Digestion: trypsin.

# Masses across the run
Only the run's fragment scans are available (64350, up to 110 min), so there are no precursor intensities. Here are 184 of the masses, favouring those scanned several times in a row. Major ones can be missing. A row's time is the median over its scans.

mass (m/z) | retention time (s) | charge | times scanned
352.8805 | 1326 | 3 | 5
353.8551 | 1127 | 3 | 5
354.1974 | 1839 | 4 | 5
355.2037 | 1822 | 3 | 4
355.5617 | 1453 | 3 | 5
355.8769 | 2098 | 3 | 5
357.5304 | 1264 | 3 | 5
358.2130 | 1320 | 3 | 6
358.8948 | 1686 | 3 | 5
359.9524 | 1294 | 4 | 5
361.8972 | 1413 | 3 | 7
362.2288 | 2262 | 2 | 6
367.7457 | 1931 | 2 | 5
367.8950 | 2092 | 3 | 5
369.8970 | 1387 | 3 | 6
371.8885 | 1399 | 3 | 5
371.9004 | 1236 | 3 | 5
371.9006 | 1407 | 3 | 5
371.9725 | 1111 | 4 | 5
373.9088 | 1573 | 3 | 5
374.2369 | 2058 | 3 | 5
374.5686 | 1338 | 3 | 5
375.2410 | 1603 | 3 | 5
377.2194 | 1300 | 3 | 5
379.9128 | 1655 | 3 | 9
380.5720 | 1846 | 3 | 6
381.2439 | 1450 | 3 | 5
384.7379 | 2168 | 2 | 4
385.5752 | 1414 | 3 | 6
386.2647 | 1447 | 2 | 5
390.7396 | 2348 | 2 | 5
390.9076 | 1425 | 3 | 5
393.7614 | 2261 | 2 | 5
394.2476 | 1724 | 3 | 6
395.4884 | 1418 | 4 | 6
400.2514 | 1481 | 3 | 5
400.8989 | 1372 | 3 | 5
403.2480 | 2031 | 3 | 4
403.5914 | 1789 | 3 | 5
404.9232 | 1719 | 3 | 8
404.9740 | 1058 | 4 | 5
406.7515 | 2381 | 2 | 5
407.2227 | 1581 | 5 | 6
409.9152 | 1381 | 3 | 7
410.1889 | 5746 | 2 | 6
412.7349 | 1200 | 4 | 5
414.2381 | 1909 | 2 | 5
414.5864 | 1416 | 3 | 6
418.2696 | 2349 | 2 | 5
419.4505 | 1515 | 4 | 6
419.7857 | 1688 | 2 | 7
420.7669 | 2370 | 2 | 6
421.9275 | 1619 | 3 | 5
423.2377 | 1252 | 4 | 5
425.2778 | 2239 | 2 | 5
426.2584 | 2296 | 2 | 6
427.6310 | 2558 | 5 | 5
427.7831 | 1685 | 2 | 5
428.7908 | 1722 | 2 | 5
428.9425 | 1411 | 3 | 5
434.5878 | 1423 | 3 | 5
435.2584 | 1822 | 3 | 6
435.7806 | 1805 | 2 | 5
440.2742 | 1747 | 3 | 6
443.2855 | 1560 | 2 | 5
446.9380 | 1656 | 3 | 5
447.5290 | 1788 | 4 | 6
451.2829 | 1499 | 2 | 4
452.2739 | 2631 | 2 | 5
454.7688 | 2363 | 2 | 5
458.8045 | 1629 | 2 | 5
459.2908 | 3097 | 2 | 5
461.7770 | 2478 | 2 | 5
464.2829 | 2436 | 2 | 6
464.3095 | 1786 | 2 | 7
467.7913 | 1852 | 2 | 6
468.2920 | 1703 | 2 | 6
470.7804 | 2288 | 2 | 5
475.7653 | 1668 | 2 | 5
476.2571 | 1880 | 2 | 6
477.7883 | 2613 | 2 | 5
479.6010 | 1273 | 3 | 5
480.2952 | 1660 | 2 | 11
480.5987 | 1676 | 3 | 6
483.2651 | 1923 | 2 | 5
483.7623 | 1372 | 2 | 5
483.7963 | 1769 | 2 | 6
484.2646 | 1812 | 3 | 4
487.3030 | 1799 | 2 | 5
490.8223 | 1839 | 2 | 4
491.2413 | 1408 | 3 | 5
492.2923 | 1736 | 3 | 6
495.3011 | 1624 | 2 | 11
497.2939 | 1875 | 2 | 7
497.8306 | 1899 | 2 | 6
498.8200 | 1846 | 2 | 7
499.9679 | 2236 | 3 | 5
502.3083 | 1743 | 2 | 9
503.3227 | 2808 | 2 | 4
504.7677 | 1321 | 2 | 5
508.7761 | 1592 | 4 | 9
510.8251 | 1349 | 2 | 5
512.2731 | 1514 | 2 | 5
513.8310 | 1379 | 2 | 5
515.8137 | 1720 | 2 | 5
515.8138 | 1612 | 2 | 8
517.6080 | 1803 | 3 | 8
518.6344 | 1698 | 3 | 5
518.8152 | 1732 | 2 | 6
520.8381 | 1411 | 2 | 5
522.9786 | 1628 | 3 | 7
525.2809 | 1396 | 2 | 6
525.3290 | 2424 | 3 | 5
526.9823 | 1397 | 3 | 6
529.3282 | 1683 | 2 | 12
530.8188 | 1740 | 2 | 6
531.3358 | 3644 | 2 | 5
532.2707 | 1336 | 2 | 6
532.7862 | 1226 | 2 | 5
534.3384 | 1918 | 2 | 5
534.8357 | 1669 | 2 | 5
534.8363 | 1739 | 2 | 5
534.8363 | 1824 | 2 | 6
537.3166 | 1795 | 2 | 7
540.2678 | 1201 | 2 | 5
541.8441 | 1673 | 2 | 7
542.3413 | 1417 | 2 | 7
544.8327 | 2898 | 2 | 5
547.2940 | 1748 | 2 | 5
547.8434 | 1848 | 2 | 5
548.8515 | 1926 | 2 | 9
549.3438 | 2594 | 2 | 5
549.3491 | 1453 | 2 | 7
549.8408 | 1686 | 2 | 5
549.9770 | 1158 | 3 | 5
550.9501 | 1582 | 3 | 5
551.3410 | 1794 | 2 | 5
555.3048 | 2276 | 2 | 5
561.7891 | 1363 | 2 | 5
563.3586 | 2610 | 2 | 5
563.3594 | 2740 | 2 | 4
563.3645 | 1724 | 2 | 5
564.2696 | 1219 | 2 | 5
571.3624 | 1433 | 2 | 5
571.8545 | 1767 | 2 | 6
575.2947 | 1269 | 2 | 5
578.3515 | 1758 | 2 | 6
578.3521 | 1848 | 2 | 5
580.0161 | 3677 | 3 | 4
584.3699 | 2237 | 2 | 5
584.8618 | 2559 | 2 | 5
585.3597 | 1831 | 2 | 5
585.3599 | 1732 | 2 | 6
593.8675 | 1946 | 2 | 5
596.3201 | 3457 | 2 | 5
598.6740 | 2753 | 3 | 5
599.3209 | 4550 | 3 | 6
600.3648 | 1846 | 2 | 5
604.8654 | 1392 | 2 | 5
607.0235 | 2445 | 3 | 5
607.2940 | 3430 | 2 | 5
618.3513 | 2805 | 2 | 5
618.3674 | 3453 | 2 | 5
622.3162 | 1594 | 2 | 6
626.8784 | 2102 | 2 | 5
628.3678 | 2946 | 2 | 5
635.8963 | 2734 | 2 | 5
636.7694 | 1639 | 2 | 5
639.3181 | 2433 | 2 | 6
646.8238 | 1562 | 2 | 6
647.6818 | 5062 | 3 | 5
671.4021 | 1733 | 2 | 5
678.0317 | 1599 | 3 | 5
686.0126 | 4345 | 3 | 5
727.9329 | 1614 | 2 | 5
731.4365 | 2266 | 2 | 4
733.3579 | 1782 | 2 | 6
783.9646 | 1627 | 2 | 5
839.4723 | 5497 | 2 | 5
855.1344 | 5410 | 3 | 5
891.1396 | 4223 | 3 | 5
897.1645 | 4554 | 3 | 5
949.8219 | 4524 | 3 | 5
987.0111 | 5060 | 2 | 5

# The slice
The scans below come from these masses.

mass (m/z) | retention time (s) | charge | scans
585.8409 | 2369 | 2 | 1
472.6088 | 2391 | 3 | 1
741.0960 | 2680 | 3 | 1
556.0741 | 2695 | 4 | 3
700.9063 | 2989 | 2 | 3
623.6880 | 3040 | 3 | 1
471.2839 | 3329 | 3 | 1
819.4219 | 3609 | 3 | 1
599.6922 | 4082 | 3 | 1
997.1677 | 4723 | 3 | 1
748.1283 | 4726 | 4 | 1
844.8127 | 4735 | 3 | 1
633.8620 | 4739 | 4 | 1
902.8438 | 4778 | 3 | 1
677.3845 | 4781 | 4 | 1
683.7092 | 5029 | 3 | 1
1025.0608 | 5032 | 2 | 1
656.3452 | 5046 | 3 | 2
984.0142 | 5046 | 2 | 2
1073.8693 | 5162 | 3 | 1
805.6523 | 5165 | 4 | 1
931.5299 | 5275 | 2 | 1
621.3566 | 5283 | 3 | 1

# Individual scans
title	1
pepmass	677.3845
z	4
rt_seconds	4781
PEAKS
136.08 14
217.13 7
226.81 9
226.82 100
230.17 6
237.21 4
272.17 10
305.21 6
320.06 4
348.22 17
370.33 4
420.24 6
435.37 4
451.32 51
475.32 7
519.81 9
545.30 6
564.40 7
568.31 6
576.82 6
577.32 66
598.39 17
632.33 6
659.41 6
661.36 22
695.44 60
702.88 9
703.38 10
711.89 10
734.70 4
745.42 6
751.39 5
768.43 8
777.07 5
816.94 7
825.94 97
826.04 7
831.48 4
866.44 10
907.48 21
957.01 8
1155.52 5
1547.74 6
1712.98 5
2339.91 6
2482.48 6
Match: (tmtpro)-DQ(deam)GK(tmtpro)DPATLDYVVPFK(tmtpro)
Certainty: fairly confident, 95%
Assigned peaks: y1 = 451.32, y2 = 598.39, y3 = 695.44, y3++ = 348.22, b1 = 420.24, b4++ = 519.81, b5++ = 577.32, b7++ = 661.36, b8++ = 711.89, b9++ = 768.43, b10++ = 825.94, b11++ = 907.48, b12++ = 957.01, b5-H2O++ = 568.31, b8-H2O++ = 702.88, b10-H2O++ = 816.94, imm Y = 136.08, tag ion = 305.21, b8-H2O++ iso1 = 703.38

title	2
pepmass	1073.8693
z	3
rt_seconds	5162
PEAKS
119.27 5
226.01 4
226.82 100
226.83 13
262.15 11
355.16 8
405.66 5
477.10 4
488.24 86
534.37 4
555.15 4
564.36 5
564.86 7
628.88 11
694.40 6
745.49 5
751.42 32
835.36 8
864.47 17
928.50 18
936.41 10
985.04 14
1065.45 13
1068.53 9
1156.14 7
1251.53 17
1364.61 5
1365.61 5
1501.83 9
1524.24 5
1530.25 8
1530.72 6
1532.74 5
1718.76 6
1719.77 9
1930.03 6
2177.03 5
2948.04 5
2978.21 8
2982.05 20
Match: (tmtpro)-YK(tmtpro)GLGEMNPEQLWETTMDPESR
Certainty: confident, 99%
Assigned peaks: y2 = 262.15, y4 = 488.24, y7 = 835.36, y8 = 936.41, y9 = 1065.45, y10 = 1251.53, y11 = 1364.61, y14 = 1718.76, b5++ = 564.36, b6++ = 628.88, b7++ = 694.40, b8 = 1501.83, b8++ = 751.42, b10++ = 864.47, b11++ = 928.50, b12++ = 985.04, int PEQ = 355.16, y11 iso1 = 1365.61, y14 iso1 = 1719.77

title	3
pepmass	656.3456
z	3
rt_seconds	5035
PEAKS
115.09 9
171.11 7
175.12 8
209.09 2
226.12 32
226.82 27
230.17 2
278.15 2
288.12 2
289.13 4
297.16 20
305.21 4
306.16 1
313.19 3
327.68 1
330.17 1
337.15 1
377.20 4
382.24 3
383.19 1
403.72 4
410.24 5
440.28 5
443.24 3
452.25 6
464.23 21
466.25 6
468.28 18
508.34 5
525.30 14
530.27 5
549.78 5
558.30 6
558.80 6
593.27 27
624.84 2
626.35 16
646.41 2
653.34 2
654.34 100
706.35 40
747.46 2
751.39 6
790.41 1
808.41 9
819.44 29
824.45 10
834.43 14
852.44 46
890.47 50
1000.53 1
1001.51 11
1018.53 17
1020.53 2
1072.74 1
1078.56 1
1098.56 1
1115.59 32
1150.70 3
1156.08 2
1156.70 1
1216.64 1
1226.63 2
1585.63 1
Match: (tmtpro)-YGEPTPQALLESAMR
Certainty: confident, 99%
Assigned peaks: y1 = 175.12, y2 = 306.16, y3 = 377.20, y4 = 464.23, y5 = 593.27, y6 = 706.35, y7 = 819.44, y8 = 890.47, y9 = 1018.53, y10 = 1115.59, y10++ = 558.30, y11 = 1216.64, b1 = 468.28, b2 = 525.30, b3 = 654.34, b4 = 751.39, b5 = 852.44, y2-NH3 = 289.13, y9-H2O = 1000.53, y9-NH3 = 1001.51, y10-NH3 = 1098.56, y10-NH3++ = 549.78, b5-H2O = 834.43, a1 = 440.28, a3 = 626.35, a5 = 824.45, int PQ = 226.12, int ESA = 288.12, int PQA = 297.16, int QAL = 313.19, int LES = 330.17, int PQAL = 410.24, tag ion = 305.21, y10++ iso1 = 558.80

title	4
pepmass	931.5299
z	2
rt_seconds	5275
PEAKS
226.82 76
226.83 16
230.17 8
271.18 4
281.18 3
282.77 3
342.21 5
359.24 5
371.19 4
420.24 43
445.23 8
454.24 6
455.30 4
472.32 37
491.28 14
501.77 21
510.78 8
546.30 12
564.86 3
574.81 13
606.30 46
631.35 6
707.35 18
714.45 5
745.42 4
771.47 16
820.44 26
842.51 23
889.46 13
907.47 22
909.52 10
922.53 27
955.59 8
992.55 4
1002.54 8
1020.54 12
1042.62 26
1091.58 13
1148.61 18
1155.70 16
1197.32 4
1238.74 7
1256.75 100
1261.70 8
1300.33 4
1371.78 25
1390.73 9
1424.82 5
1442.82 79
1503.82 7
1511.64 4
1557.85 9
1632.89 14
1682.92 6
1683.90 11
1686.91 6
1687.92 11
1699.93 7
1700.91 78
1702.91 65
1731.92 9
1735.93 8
Match: (tmtpro)-DADTLSLAGIELAIR
Certainty: confident, 99%
Assigned peaks: y3 = 359.24, y4 = 472.32, y6 = 714.45, y7 = 771.47, y8 = 842.51, y9 = 955.59, y10 = 1042.62, y11 = 1155.70, y12 = 1256.75, y13 = 1371.78, y14 = 1442.82, b1 = 420.24, b2 = 491.28, b3 = 606.30, b4 = 707.35, b5 = 820.44, b6 = 907.47, b7 = 1020.54, b8 = 1091.58, b9 = 1148.61, b10 = 1261.70, b11 = 1390.73, b12 = 1503.82, b14 = 1687.92, y2-NH3 = 271.18, y3-NH3 = 342.21, y4-NH3 = 455.30, y12-H2O = 1238.74, y14-H2O = 1424.82, b6-H2O = 889.46, b7-H2O = 1002.54, a7 = 992.55, p-H2O++ = 922.53, int AGIE = 371.19

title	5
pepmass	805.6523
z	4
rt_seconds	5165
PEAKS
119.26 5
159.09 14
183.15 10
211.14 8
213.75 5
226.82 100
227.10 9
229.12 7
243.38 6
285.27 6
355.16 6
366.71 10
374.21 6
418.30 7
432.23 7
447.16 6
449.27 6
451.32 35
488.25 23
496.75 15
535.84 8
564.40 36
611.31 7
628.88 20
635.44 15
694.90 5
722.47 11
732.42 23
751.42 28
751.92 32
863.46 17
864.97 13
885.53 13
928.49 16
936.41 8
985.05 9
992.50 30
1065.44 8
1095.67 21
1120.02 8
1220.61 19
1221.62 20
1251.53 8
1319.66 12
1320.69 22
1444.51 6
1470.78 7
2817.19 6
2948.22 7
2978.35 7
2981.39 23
Same neutral mass as scan 2, at another charge and at about the same time. Shared peaks include that scan's b6++, b8++, b11++, b12++, y4, y8, y9 and y10.
Match: (tmtpro)-YK(tmtpro)GLGEMNPEQLWETTMDPESR
Certainty: fairly confident, 90%
Assigned peaks: y4 = 488.25, y8 = 936.41, y9 = 1065.44, y10 = 1251.53, b4++ = 535.84, b6++ = 628.88, b8++ = 751.42, b11++ = 928.49, b12++ = 985.05, imm W = 159.09, b8++ iso1 = 751.92

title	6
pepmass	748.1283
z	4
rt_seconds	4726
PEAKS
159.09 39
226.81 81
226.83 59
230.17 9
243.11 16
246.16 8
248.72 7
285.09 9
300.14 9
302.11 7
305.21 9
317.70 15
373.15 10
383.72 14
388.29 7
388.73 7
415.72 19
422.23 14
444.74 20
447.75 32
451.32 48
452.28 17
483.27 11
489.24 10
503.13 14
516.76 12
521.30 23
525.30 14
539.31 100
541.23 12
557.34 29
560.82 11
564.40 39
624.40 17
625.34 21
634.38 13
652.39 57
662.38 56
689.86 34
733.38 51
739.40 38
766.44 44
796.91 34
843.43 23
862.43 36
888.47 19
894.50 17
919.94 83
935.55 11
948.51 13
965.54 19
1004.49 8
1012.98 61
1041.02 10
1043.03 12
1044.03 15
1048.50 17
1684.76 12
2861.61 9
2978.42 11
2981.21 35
Match: (tmtpro)-FSINQAWDMDVEEAQK(tmtpro)NEAR
Certainty: confident, 99%
Assigned peaks: y2 = 246.16, y4 = 489.24, y6++ = 525.30, y7++ = 560.82, y8++ = 625.34, y9++ = 689.86, y10++ = 739.40, y11++ = 796.91, y12++ = 862.43, y13++ = 919.94, y14++ = 1012.98, y15++ = 1048.50, b1 = 452.28, b2 = 539.31, b3 = 652.39, b4 = 766.44, b5 = 894.50, b6 = 965.54, b2-H2O = 521.30, b3-H2O = 634.38, b6-NH3 = 948.51, a3 = 624.40, int NQ = 243.11, int WD = 302.11, int AWD = 373.15, imm W = 159.09, tag ion = 305.21

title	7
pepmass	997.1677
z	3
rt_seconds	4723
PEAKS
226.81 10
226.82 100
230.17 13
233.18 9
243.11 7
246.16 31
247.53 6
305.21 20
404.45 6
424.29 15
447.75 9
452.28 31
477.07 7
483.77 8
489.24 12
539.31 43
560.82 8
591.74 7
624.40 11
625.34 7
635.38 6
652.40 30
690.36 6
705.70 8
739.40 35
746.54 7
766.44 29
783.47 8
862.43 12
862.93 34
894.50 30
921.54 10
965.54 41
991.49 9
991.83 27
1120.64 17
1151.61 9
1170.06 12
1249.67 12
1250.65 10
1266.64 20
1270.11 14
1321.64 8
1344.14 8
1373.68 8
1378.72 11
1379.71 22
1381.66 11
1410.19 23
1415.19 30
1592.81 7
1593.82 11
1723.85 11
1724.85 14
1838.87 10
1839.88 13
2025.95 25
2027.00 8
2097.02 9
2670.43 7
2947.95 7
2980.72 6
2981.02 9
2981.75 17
Same neutral mass as scan 6, at another charge and at about the same time. Recurring here: that scan's b5, b6, y2, y4, y7++, y8++, y10++ and y12++.
Match: (tmtpro)-FSINQAWDMDVEEAQK(tmtpro)NEAR
Certainty: confident, 99%
Assigned peaks: y2 = 246.16, y4 = 489.24, y5 = 921.54, y7 = 1120.64, y7++ = 560.82, y8 = 1249.67, y8++ = 625.34, y9 = 1378.72, y10++ = 739.40, y11 = 1592.81, y12 = 1723.85, y12++ = 862.43, y13 = 1838.87, b1 = 452.28, b2 = 539.31, b3 = 652.40, b4 = 766.44, b5 = 894.50, b6 = 965.54, b7 = 1151.61, b8 = 1266.64, a1 = 424.29, a3 = 624.40, p-NH3+++ = 991.49, int NQ = 243.11, tag ion = 305.21, p-NH3+++ iso1 = 991.83, y11 iso1 = 1593.82, y12 iso1 = 1724.85, y13 iso1 = 1839.88

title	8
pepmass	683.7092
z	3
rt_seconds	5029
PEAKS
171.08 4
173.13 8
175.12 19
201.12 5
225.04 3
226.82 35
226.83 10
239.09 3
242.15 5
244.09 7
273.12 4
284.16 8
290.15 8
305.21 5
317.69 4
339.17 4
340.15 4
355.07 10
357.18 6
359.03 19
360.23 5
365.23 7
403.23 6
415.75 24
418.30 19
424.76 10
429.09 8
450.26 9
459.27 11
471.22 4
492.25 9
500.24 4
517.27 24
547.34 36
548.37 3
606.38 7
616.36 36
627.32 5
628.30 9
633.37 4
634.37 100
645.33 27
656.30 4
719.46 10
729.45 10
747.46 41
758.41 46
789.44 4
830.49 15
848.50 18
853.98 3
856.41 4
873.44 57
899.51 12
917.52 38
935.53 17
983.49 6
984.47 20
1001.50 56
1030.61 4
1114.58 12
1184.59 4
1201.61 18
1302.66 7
Match: (tmtpro)-LESITSLQDLQNLDR
Certainty: confident, 99%
Assigned peaks: y1 = 175.12, y2 = 290.15, y3 = 403.23, y4 = 517.27, y5 = 645.33, y6 = 758.41, y7 = 873.44, y8 = 1001.50, y9 = 1114.58, y10 = 1201.61, y11 = 1302.66, b1 = 418.30, b2 = 547.34, b3 = 634.37, b4 = 747.46, b5 = 848.50, b6 = 935.53, y2-NH3 = 273.12, y4-NH3 = 500.24, y5-H2O = 627.32, y5-NH3 = 628.30, y7-NH3 = 856.41, y8-H2O = 983.49, y8-NH3 = 984.47, y8-H2O++ = 492.25, y10-NH3 = 1184.59, b3-H2O = 616.36, b4-H2O = 729.45, b5-H2O = 830.49, b6-H2O = 917.52, b7-H2O = 1030.61, a3 = 606.38, a4 = 719.46, int SI-CO = 173.13, int SI = 201.12, int LQ = 242.15, int QD = 244.09, int LQD = 357.18, int DLQN = 471.22, tag ion = 305.21

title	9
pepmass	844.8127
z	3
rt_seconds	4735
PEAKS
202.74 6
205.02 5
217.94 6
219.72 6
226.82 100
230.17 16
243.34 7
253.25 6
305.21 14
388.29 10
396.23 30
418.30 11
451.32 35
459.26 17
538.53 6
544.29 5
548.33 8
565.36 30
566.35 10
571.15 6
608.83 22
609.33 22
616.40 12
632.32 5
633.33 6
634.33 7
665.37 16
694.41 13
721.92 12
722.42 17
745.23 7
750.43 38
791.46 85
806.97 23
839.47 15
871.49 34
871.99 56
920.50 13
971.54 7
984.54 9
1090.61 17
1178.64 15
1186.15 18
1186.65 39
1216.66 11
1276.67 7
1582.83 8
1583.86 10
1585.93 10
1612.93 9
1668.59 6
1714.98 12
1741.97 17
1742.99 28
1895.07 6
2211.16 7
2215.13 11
Match: (tmtpro)-GGNIRDGIELLGLEPENK(tmtpro)
Certainty: confident, 99%
Assigned peaks: y1 = 451.32, y2 = 565.36, y3 = 694.41, y4 = 791.46, y4++ = 396.23, y5 = 920.50, y7 = 1090.61, b6++ = 459.26, b9 = 1216.66, b9++ = 608.83, b10++ = 665.37, b11++ = 721.92, b12++ = 750.43, b13 = 1612.93, b13++ = 806.97, b14 = 1741.97, b14++ = 871.49, b16++ = 984.54, y2-NH3 = 548.33, tag ion = 305.21, b9++ iso1 = 609.33, b11++ iso1 = 722.42, b14++ iso1 = 871.99

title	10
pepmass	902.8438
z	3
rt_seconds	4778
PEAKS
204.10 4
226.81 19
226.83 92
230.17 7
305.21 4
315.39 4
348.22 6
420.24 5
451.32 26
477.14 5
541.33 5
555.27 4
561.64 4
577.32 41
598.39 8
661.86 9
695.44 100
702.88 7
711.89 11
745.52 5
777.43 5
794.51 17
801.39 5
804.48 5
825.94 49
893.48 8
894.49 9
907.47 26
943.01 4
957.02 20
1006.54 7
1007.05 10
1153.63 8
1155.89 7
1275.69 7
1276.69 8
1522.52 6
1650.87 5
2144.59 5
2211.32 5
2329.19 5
Same neutral mass as scan 1, in a different charge state and at about the same time. Shared peaks include that scan's b8++, b10++, b11++, b12++, y1, y2, y3 and y3++.
Match: (tmtpro)-DQ(deam)GK(tmtpro)DPATLDYVVPFK(tmtpro)
Certainty: fairly confident, 95%
Assigned peaks: y1 = 451.32, y2 = 598.39, y3 = 695.44, y3++ = 348.22, y4 = 794.51, b1 = 420.24, b5 = 1153.63, b5++ = 577.32, b8++ = 711.89, b10 = 1650.87, b10++ = 825.94, b11++ = 907.47, b12++ = 957.02, b13++ = 1006.54, b8-H2O++ = 702.88, tag ion = 305.21, b13++ iso1 = 1007.05

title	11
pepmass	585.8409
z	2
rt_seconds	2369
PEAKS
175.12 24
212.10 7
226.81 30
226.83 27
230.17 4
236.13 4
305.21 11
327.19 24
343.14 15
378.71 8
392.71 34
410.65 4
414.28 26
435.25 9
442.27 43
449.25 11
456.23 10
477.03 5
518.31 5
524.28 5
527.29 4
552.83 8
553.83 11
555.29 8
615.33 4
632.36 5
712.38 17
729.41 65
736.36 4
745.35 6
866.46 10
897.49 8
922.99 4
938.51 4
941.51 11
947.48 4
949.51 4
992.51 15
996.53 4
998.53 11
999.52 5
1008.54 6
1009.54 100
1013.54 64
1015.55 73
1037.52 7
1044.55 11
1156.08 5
Match: (tmtpro)-HPNMLVR
Certainty: confident, 99%
Assigned peaks: y1 = 175.12, y4 = 518.31, y5 = 632.36, y6 = 729.41, b1 = 442.27, b4++ = 392.71, b5 = 897.49, b5++ = 449.25, y5-NH3 = 615.33, y6-NH3 = 712.38, a1 = 414.28, int PNM = 343.14, int PNML = 456.23, int PNMLV = 555.29, tag ion = 305.21

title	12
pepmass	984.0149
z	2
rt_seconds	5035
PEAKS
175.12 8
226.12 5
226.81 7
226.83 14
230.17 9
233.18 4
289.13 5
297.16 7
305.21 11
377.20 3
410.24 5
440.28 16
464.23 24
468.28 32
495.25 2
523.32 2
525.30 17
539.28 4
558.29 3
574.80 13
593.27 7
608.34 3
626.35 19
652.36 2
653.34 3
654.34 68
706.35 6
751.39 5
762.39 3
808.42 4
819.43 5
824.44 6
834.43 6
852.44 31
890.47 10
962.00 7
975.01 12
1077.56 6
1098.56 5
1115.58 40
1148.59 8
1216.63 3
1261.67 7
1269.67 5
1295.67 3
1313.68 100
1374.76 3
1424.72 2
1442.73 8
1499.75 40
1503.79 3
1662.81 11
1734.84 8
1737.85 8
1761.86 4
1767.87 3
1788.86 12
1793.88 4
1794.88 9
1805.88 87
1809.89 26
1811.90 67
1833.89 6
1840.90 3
The same neutral mass as scan 3, at another charge and at about the same time. Shared peaks include that scan's y4, y5, y6, y7, y8, y10, y10++ and y11.
Match: (tmtpro)-YGEPTPQALLESAMR
Certainty: confident, 99%
Assigned peaks: y1 = 175.12, y3 = 377.20, y4 = 464.23, y5 = 593.27, y6 = 706.35, y7 = 819.43, y8 = 890.47, y10 = 1115.58, y10++ = 558.29, y11 = 1216.63, y12 = 1313.68, y13 = 1442.73, y14 = 1499.75, b1 = 468.28, b2 = 525.30, b3 = 654.34, b4 = 751.39, b5 = 852.44, b7 = 1077.56, b8 = 1148.59, b9 = 1261.67, b10 = 1374.76, b11 = 1503.79, y2-NH3 = 289.13, y10-NH3 = 1098.56, y12-H2O = 1295.67, y13-H2O = 1424.72, b5-H2O = 834.43, a1 = 440.28, a3 = 626.35, a5 = 824.44, p-H2O++ = 975.01, int PQ = 226.12, int PQA = 297.16, int PQAL = 410.24, int PTPQA = 495.25, int PQALL = 523.32, int PTPQAL = 608.34, int PQALLE = 652.36, tag ion = 305.21

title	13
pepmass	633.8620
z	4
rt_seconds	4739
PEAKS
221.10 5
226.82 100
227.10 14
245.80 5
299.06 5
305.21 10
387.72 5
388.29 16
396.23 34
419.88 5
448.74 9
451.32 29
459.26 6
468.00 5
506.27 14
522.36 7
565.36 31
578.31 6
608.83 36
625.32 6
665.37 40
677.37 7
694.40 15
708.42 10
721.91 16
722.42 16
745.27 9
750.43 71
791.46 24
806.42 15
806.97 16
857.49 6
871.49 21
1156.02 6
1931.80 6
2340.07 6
The same neutral mass as scan 9, at another charge and at about the same time. Recurring here: scan 9's b12++, b13++, b14++, y1, y2, y3, y4 and y4++.
Match: (tmtpro)-GGNIRDGIELLGLEPENK(tmtpro)
Certainty: confident, 99%
Assigned peaks: y1 = 451.32, y2 = 565.36, y3 = 694.40, y4 = 791.46, y4++ = 396.23, b6++ = 459.26, b9++ = 608.83, b10++ = 665.37, b11++ = 721.91, b12++ = 750.43, b13++ = 806.97, b14++ = 871.49, y3-NH3 = 677.37, y4-NH3++ = 387.72, int EP = 227.10, tag ion = 305.21, b11++ iso1 = 722.42

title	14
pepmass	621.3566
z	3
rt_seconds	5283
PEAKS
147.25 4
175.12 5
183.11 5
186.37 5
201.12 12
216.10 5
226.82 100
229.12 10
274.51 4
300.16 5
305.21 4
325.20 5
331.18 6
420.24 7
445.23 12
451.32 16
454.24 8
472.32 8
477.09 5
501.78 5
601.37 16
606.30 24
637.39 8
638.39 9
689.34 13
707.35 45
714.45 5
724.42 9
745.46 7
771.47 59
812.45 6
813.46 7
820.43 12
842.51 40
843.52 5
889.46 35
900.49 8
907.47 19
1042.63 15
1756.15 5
Same neutral mass as scan 4, at another charge and at about the same time. Shared peaks include scan 4's b4, b5, b6, y4, y6, y7, y8 and y10.
Match: (tmtpro)-DADTLSLAGIELAIR
Certainty: confident, 99%
Assigned peaks: y1 = 175.12, y4 = 472.32, y5 = 601.37, y6 = 714.45, y7 = 771.47, y8 = 842.51, y10 = 1042.63, b1 = 420.24, b3 = 606.30, b4 = 707.35, b5 = 820.43, b6 = 907.47, b4-H2O = 689.34, b6-H2O = 889.46, int LS-H2O = 183.11, int LS = 201.12, int GIE = 300.16, tag ion = 305.21

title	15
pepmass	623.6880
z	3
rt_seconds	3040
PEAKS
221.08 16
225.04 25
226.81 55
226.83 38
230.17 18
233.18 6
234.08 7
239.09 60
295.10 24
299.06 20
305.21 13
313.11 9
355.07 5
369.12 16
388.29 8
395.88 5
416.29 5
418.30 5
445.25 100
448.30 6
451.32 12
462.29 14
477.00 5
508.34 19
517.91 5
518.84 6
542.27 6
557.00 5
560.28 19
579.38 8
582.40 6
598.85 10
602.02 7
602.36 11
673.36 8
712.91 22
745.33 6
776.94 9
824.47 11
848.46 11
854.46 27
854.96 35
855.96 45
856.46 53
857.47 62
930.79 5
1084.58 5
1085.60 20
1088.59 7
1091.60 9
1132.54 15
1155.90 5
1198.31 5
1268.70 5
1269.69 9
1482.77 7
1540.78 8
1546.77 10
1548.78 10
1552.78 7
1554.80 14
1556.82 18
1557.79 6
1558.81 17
Match: (tmtpro)-K(tmtpro)GEIC(cam)LN(deam)GAAAR
Certainty: confident, 99%
Assigned peaks: y5 = 445.25, y6 = 560.28, y7 = 673.36, y11 = 1132.54, b3++ = 462.29, b4++ = 518.84, b5++ = 598.85, b7++ = 712.91, b9++ = 776.94, tag ion = 305.21

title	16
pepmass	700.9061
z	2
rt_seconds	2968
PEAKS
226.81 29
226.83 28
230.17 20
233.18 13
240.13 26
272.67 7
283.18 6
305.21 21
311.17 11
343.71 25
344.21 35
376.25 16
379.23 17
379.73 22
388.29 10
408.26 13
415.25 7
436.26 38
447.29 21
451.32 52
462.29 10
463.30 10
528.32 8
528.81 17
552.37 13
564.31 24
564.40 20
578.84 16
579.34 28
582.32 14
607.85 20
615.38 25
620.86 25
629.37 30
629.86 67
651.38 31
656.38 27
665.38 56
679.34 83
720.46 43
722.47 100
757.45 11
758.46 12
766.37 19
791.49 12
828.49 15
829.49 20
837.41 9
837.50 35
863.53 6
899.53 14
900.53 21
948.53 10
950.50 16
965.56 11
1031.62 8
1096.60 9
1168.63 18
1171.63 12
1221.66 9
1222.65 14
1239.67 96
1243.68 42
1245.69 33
Match: (tmtpro)-MQN(deam)SALK(tmtpro)
Certainty: confident, 99%
Assigned peaks: y1 = 451.32, y2 = 564.40, y4 = 722.47, y5 = 837.50, y6 = 965.56, b1 = 436.26, b2 = 564.31, b3 = 679.34, b4 = 766.37, b5 = 837.41, b6 = 950.50, y6-NH3 = 948.53, a1 = 408.26, tag ion = 305.21

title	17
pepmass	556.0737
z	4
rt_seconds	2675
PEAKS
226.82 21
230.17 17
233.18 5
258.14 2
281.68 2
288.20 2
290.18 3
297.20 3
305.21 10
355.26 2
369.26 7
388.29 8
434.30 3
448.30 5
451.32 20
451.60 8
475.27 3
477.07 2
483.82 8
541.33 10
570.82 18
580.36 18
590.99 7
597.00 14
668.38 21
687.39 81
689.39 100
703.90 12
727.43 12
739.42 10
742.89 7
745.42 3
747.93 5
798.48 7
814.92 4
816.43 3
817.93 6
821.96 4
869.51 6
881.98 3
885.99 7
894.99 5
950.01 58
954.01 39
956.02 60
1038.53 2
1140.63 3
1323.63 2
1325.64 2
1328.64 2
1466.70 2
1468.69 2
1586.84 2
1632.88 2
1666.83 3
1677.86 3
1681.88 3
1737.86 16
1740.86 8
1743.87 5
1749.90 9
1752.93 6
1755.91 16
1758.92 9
Match: (tmtpro)-K(tmtpro)SAADRDAAFEK(tmtpro)
Certainty: confident, 99%
Assigned peaks: y1 = 451.32, y2 = 580.36, y3 = 727.43, y4 = 798.48, y5 = 869.51, y7 = 1140.63, y7++ = 570.82, y11++ = 742.89, b1++ = 369.26, b3++ = 448.30, b4++ = 483.82, b5++ = 541.33, b7+++ = 451.60, b8+++ = 475.27, b9++ = 747.93, b11++ = 885.99, b11+++ = 590.99, y1-NH3 = 434.30, y2-H2O++ = 281.68, b7-NH3++ = 668.38, b8-NH3++ = 703.90, b9-NH3++ = 739.42, b11-H2O = 1752.93, tag ion = 305.21

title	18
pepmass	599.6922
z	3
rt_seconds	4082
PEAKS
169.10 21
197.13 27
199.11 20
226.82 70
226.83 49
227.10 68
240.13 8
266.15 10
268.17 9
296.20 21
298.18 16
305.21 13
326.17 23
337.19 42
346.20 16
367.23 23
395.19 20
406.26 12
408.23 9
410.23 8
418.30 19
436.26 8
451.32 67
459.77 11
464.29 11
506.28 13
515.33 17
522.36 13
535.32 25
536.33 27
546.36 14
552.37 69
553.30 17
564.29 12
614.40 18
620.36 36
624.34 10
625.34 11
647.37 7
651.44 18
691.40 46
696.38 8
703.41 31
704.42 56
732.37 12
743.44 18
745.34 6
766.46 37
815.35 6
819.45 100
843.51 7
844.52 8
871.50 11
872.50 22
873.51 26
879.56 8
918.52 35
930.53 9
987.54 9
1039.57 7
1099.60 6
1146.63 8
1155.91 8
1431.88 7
Match: (tmtpro)-LSN(deam)AQVIDVTK(tmtpro)
Certainty: confident, 98%
Assigned peaks: y1 = 451.32, y2 = 552.37, y3 = 651.44, y4 = 766.46, b1 = 418.30, b3 = 620.36, b4 = 691.40, b5 = 819.45, b6 = 918.52, b8 = 1146.63, tag ion = 305.21

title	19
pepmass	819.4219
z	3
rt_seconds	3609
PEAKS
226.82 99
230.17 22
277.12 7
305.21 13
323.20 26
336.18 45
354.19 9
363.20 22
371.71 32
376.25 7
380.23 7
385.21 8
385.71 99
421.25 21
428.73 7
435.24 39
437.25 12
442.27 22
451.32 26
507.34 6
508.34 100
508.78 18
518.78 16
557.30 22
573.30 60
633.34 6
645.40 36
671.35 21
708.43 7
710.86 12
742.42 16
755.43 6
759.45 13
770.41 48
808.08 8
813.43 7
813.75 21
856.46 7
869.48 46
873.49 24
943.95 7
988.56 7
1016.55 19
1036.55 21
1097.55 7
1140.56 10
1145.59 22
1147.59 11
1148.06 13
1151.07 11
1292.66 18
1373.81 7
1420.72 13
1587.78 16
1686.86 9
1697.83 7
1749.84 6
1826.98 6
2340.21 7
Match: (tmtpro)-HDNVVFEFQYNNHGK(tmtpro)
Certainty: confident, 99%
Assigned peaks: y1 = 451.32, y2 = 508.34, y3 = 645.40, y3++ = 323.20, y4 = 759.45, y4++ = 380.23, y5 = 873.49, y5++ = 437.25, y6 = 1036.55, y6++ = 518.78, y10 = 1587.78, y11 = 1686.86, b1 = 442.27, b2 = 557.30, b3 = 671.35, b3++ = 336.18, b4 = 770.41, b4++ = 385.71, b5 = 869.48, b5++ = 435.24, b6 = 1016.55, b6++ = 508.78, b7 = 1145.59, b7++ = 573.30, b8 = 1292.66, b9 = 1420.72, b9++ = 710.86, b11 = 1697.83, y4-NH3 = 742.42, y4-NH3++ = 371.71, y5-NH3 = 856.46, y5-NH3++ = 428.73, y7-NH3 = 1147.59, a6 = 988.56, p-NH3+++ = 813.75, int FE = 277.12, tag ion = 305.21

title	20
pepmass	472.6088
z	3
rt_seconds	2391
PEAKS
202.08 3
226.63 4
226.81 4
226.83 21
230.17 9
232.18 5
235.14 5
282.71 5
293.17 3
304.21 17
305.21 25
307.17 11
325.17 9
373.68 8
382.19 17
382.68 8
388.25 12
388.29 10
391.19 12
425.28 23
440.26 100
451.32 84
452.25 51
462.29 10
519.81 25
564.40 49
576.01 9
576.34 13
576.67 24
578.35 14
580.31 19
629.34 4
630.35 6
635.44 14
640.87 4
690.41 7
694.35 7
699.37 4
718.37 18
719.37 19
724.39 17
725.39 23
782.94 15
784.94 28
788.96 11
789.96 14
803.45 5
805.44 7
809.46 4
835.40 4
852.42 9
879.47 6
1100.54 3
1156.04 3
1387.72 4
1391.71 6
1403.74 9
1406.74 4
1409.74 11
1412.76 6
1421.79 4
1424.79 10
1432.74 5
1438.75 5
Relative to scan 16, this peptide measures about 15.01 Da heavier. Recurring here: scan 16's y1 and y2. Moved by the same mass: scan 16's b3 to 694.35, b5 to 852.42.
Match: (tmtpro)-M(ox)QNSALK(tmtpro)
Certainty: confident, 99%
Assigned peaks: y1 = 451.32, y2 = 564.40, y2++ = 282.71, y3 = 635.44, b1 = 452.25, b2 = 580.31, b3 = 694.35, b5 = 852.42, b3-CH4SO = 630.35, b5-NH3 = 835.40, tag ion = 305.21

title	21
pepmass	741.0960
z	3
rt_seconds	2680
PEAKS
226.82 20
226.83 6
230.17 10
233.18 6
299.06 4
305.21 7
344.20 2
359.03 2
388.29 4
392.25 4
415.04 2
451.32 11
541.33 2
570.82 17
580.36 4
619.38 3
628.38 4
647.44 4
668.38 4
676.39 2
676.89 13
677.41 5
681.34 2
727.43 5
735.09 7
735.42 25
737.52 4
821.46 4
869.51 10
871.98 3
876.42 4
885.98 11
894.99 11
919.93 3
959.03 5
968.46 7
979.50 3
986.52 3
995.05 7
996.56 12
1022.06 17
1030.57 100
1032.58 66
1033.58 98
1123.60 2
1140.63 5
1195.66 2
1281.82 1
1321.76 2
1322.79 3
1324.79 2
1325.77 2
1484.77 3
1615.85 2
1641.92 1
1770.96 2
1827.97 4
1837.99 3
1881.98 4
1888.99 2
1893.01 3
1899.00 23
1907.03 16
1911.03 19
The same neutral mass as scan 17, in a different charge state and at about the same time. Recurring here: that scan's b5++, b11++, y1, y2, y3, y5, y7 and y7++.
Match: (tmtpro)-K(tmtpro)SAADRDAAFEK(tmtpro)
Certainty: confident, 99%
Assigned peaks: y1 = 451.32, y2 = 580.36, y3 = 727.43, y5 = 869.51, y7 = 1140.63, y7++ = 570.82, y11 = 1484.77, b1 = 737.52, b5++ = 541.33, b6++ = 619.38, b7++ = 676.89, b10 = 1641.92, b10++ = 821.46, b11 = 1770.96, b11++ = 885.98, y7-NH3 = 1123.60, b7-NH3++ = 668.38, p-H2O+++ = 735.09, p-NH3+++ = 735.42, tag ion = 305.21

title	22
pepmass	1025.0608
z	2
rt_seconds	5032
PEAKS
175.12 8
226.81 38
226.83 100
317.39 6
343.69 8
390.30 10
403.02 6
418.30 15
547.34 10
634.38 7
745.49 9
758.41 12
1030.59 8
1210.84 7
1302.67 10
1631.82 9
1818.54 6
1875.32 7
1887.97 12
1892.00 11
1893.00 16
The same neutral mass as scan 8, at another charge and at about the same time. Recurring here: that scan's b1, b2, b3, y1, y6 and y11.
Match: (tmtpro)-LESITSLQDLQNLDR
Certainty: fairly confident, 90%
Assigned peaks: y1 = 175.12, y6 = 758.41, y11 = 1302.67, y14 = 1631.82, b1 = 418.30, b2 = 547.34, b3 = 634.38, a1 = 390.30

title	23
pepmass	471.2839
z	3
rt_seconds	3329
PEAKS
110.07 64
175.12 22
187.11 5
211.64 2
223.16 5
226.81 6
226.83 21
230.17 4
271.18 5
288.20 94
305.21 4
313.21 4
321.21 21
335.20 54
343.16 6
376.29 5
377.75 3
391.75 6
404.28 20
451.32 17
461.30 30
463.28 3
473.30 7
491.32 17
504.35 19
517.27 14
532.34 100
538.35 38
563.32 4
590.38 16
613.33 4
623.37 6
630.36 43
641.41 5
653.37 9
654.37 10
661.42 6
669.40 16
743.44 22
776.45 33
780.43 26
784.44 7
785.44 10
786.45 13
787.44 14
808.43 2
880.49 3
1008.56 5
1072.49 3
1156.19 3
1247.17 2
Match: (tmtpro)-VGAHIINDIR
Certainty: confident, 99%
Assigned peaks: y1 = 175.12, y2 = 288.20, y4 = 517.27, y5 = 630.36, y6 = 743.44, y7 = 880.49, y9 = 1008.56, b1 = 404.28, b2 = 461.30, b3 = 532.34, b4 = 669.40, b4++ = 335.20, b5++ = 391.75, y2-NH3 = 271.18, y5-NH3 = 613.33, a1 = 376.29, a3 = 504.35, a4 = 641.41, int IND = 343.16, imm H = 110.07, tag ion = 305.21

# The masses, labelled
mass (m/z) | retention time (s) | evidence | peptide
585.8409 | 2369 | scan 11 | (tmtpro)-HPNMLVR
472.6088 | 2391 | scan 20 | (tmtpro)-M(ox)QNSALK(tmtpro)
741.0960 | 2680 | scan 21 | (tmtpro)-K(tmtpro)SAADRDAAFEK(tmtpro)
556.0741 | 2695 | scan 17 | (tmtpro)-K(tmtpro)SAADRDAAFEK(tmtpro)
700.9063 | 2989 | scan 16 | (tmtpro)-MQN(deam)SALK(tmtpro)
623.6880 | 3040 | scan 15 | (tmtpro)-K(tmtpro)GEIC(cam)LN(deam)GAAAR
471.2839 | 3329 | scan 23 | (tmtpro)-VGAHIINDIR
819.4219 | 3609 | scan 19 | (tmtpro)-HDNVVFEFQYNNHGK(tmtpro)
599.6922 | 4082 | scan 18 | (tmtpro)-LSN(deam)AQVIDVTK(tmtpro)
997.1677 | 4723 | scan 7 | (tmtpro)-FSINQAWDMDVEEAQK(tmtpro)NEAR
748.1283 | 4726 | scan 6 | (tmtpro)-FSINQAWDMDVEEAQK(tmtpro)NEAR
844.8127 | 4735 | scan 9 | (tmtpro)-GGNIRDGIELLGLEPENK(tmtpro)
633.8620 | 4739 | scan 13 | (tmtpro)-GGNIRDGIELLGLEPENK(tmtpro)
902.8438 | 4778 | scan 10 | (tmtpro)-DQ(deam)GK(tmtpro)DPATLDYVVPFK(tmtpro)
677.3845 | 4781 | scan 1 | (tmtpro)-DQ(deam)GK(tmtpro)DPATLDYVVPFK(tmtpro)
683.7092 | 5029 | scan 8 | (tmtpro)-LESITSLQDLQNLDR
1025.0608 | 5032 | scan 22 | (tmtpro)-LESITSLQDLQNLDR
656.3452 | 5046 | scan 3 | (tmtpro)-YGEPTPQALLESAMR
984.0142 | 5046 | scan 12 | (tmtpro)-YGEPTPQALLESAMR
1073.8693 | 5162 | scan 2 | (tmtpro)-YK(tmtpro)GLGEMNPEQLWETTMDPESR
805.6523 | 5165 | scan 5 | (tmtpro)-YK(tmtpro)GLGEMNPEQLWETTMDPESR
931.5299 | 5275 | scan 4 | (tmtpro)-DADTLSLAGIELAIR
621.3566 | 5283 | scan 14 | (tmtpro)-DADTLSLAGIELAIR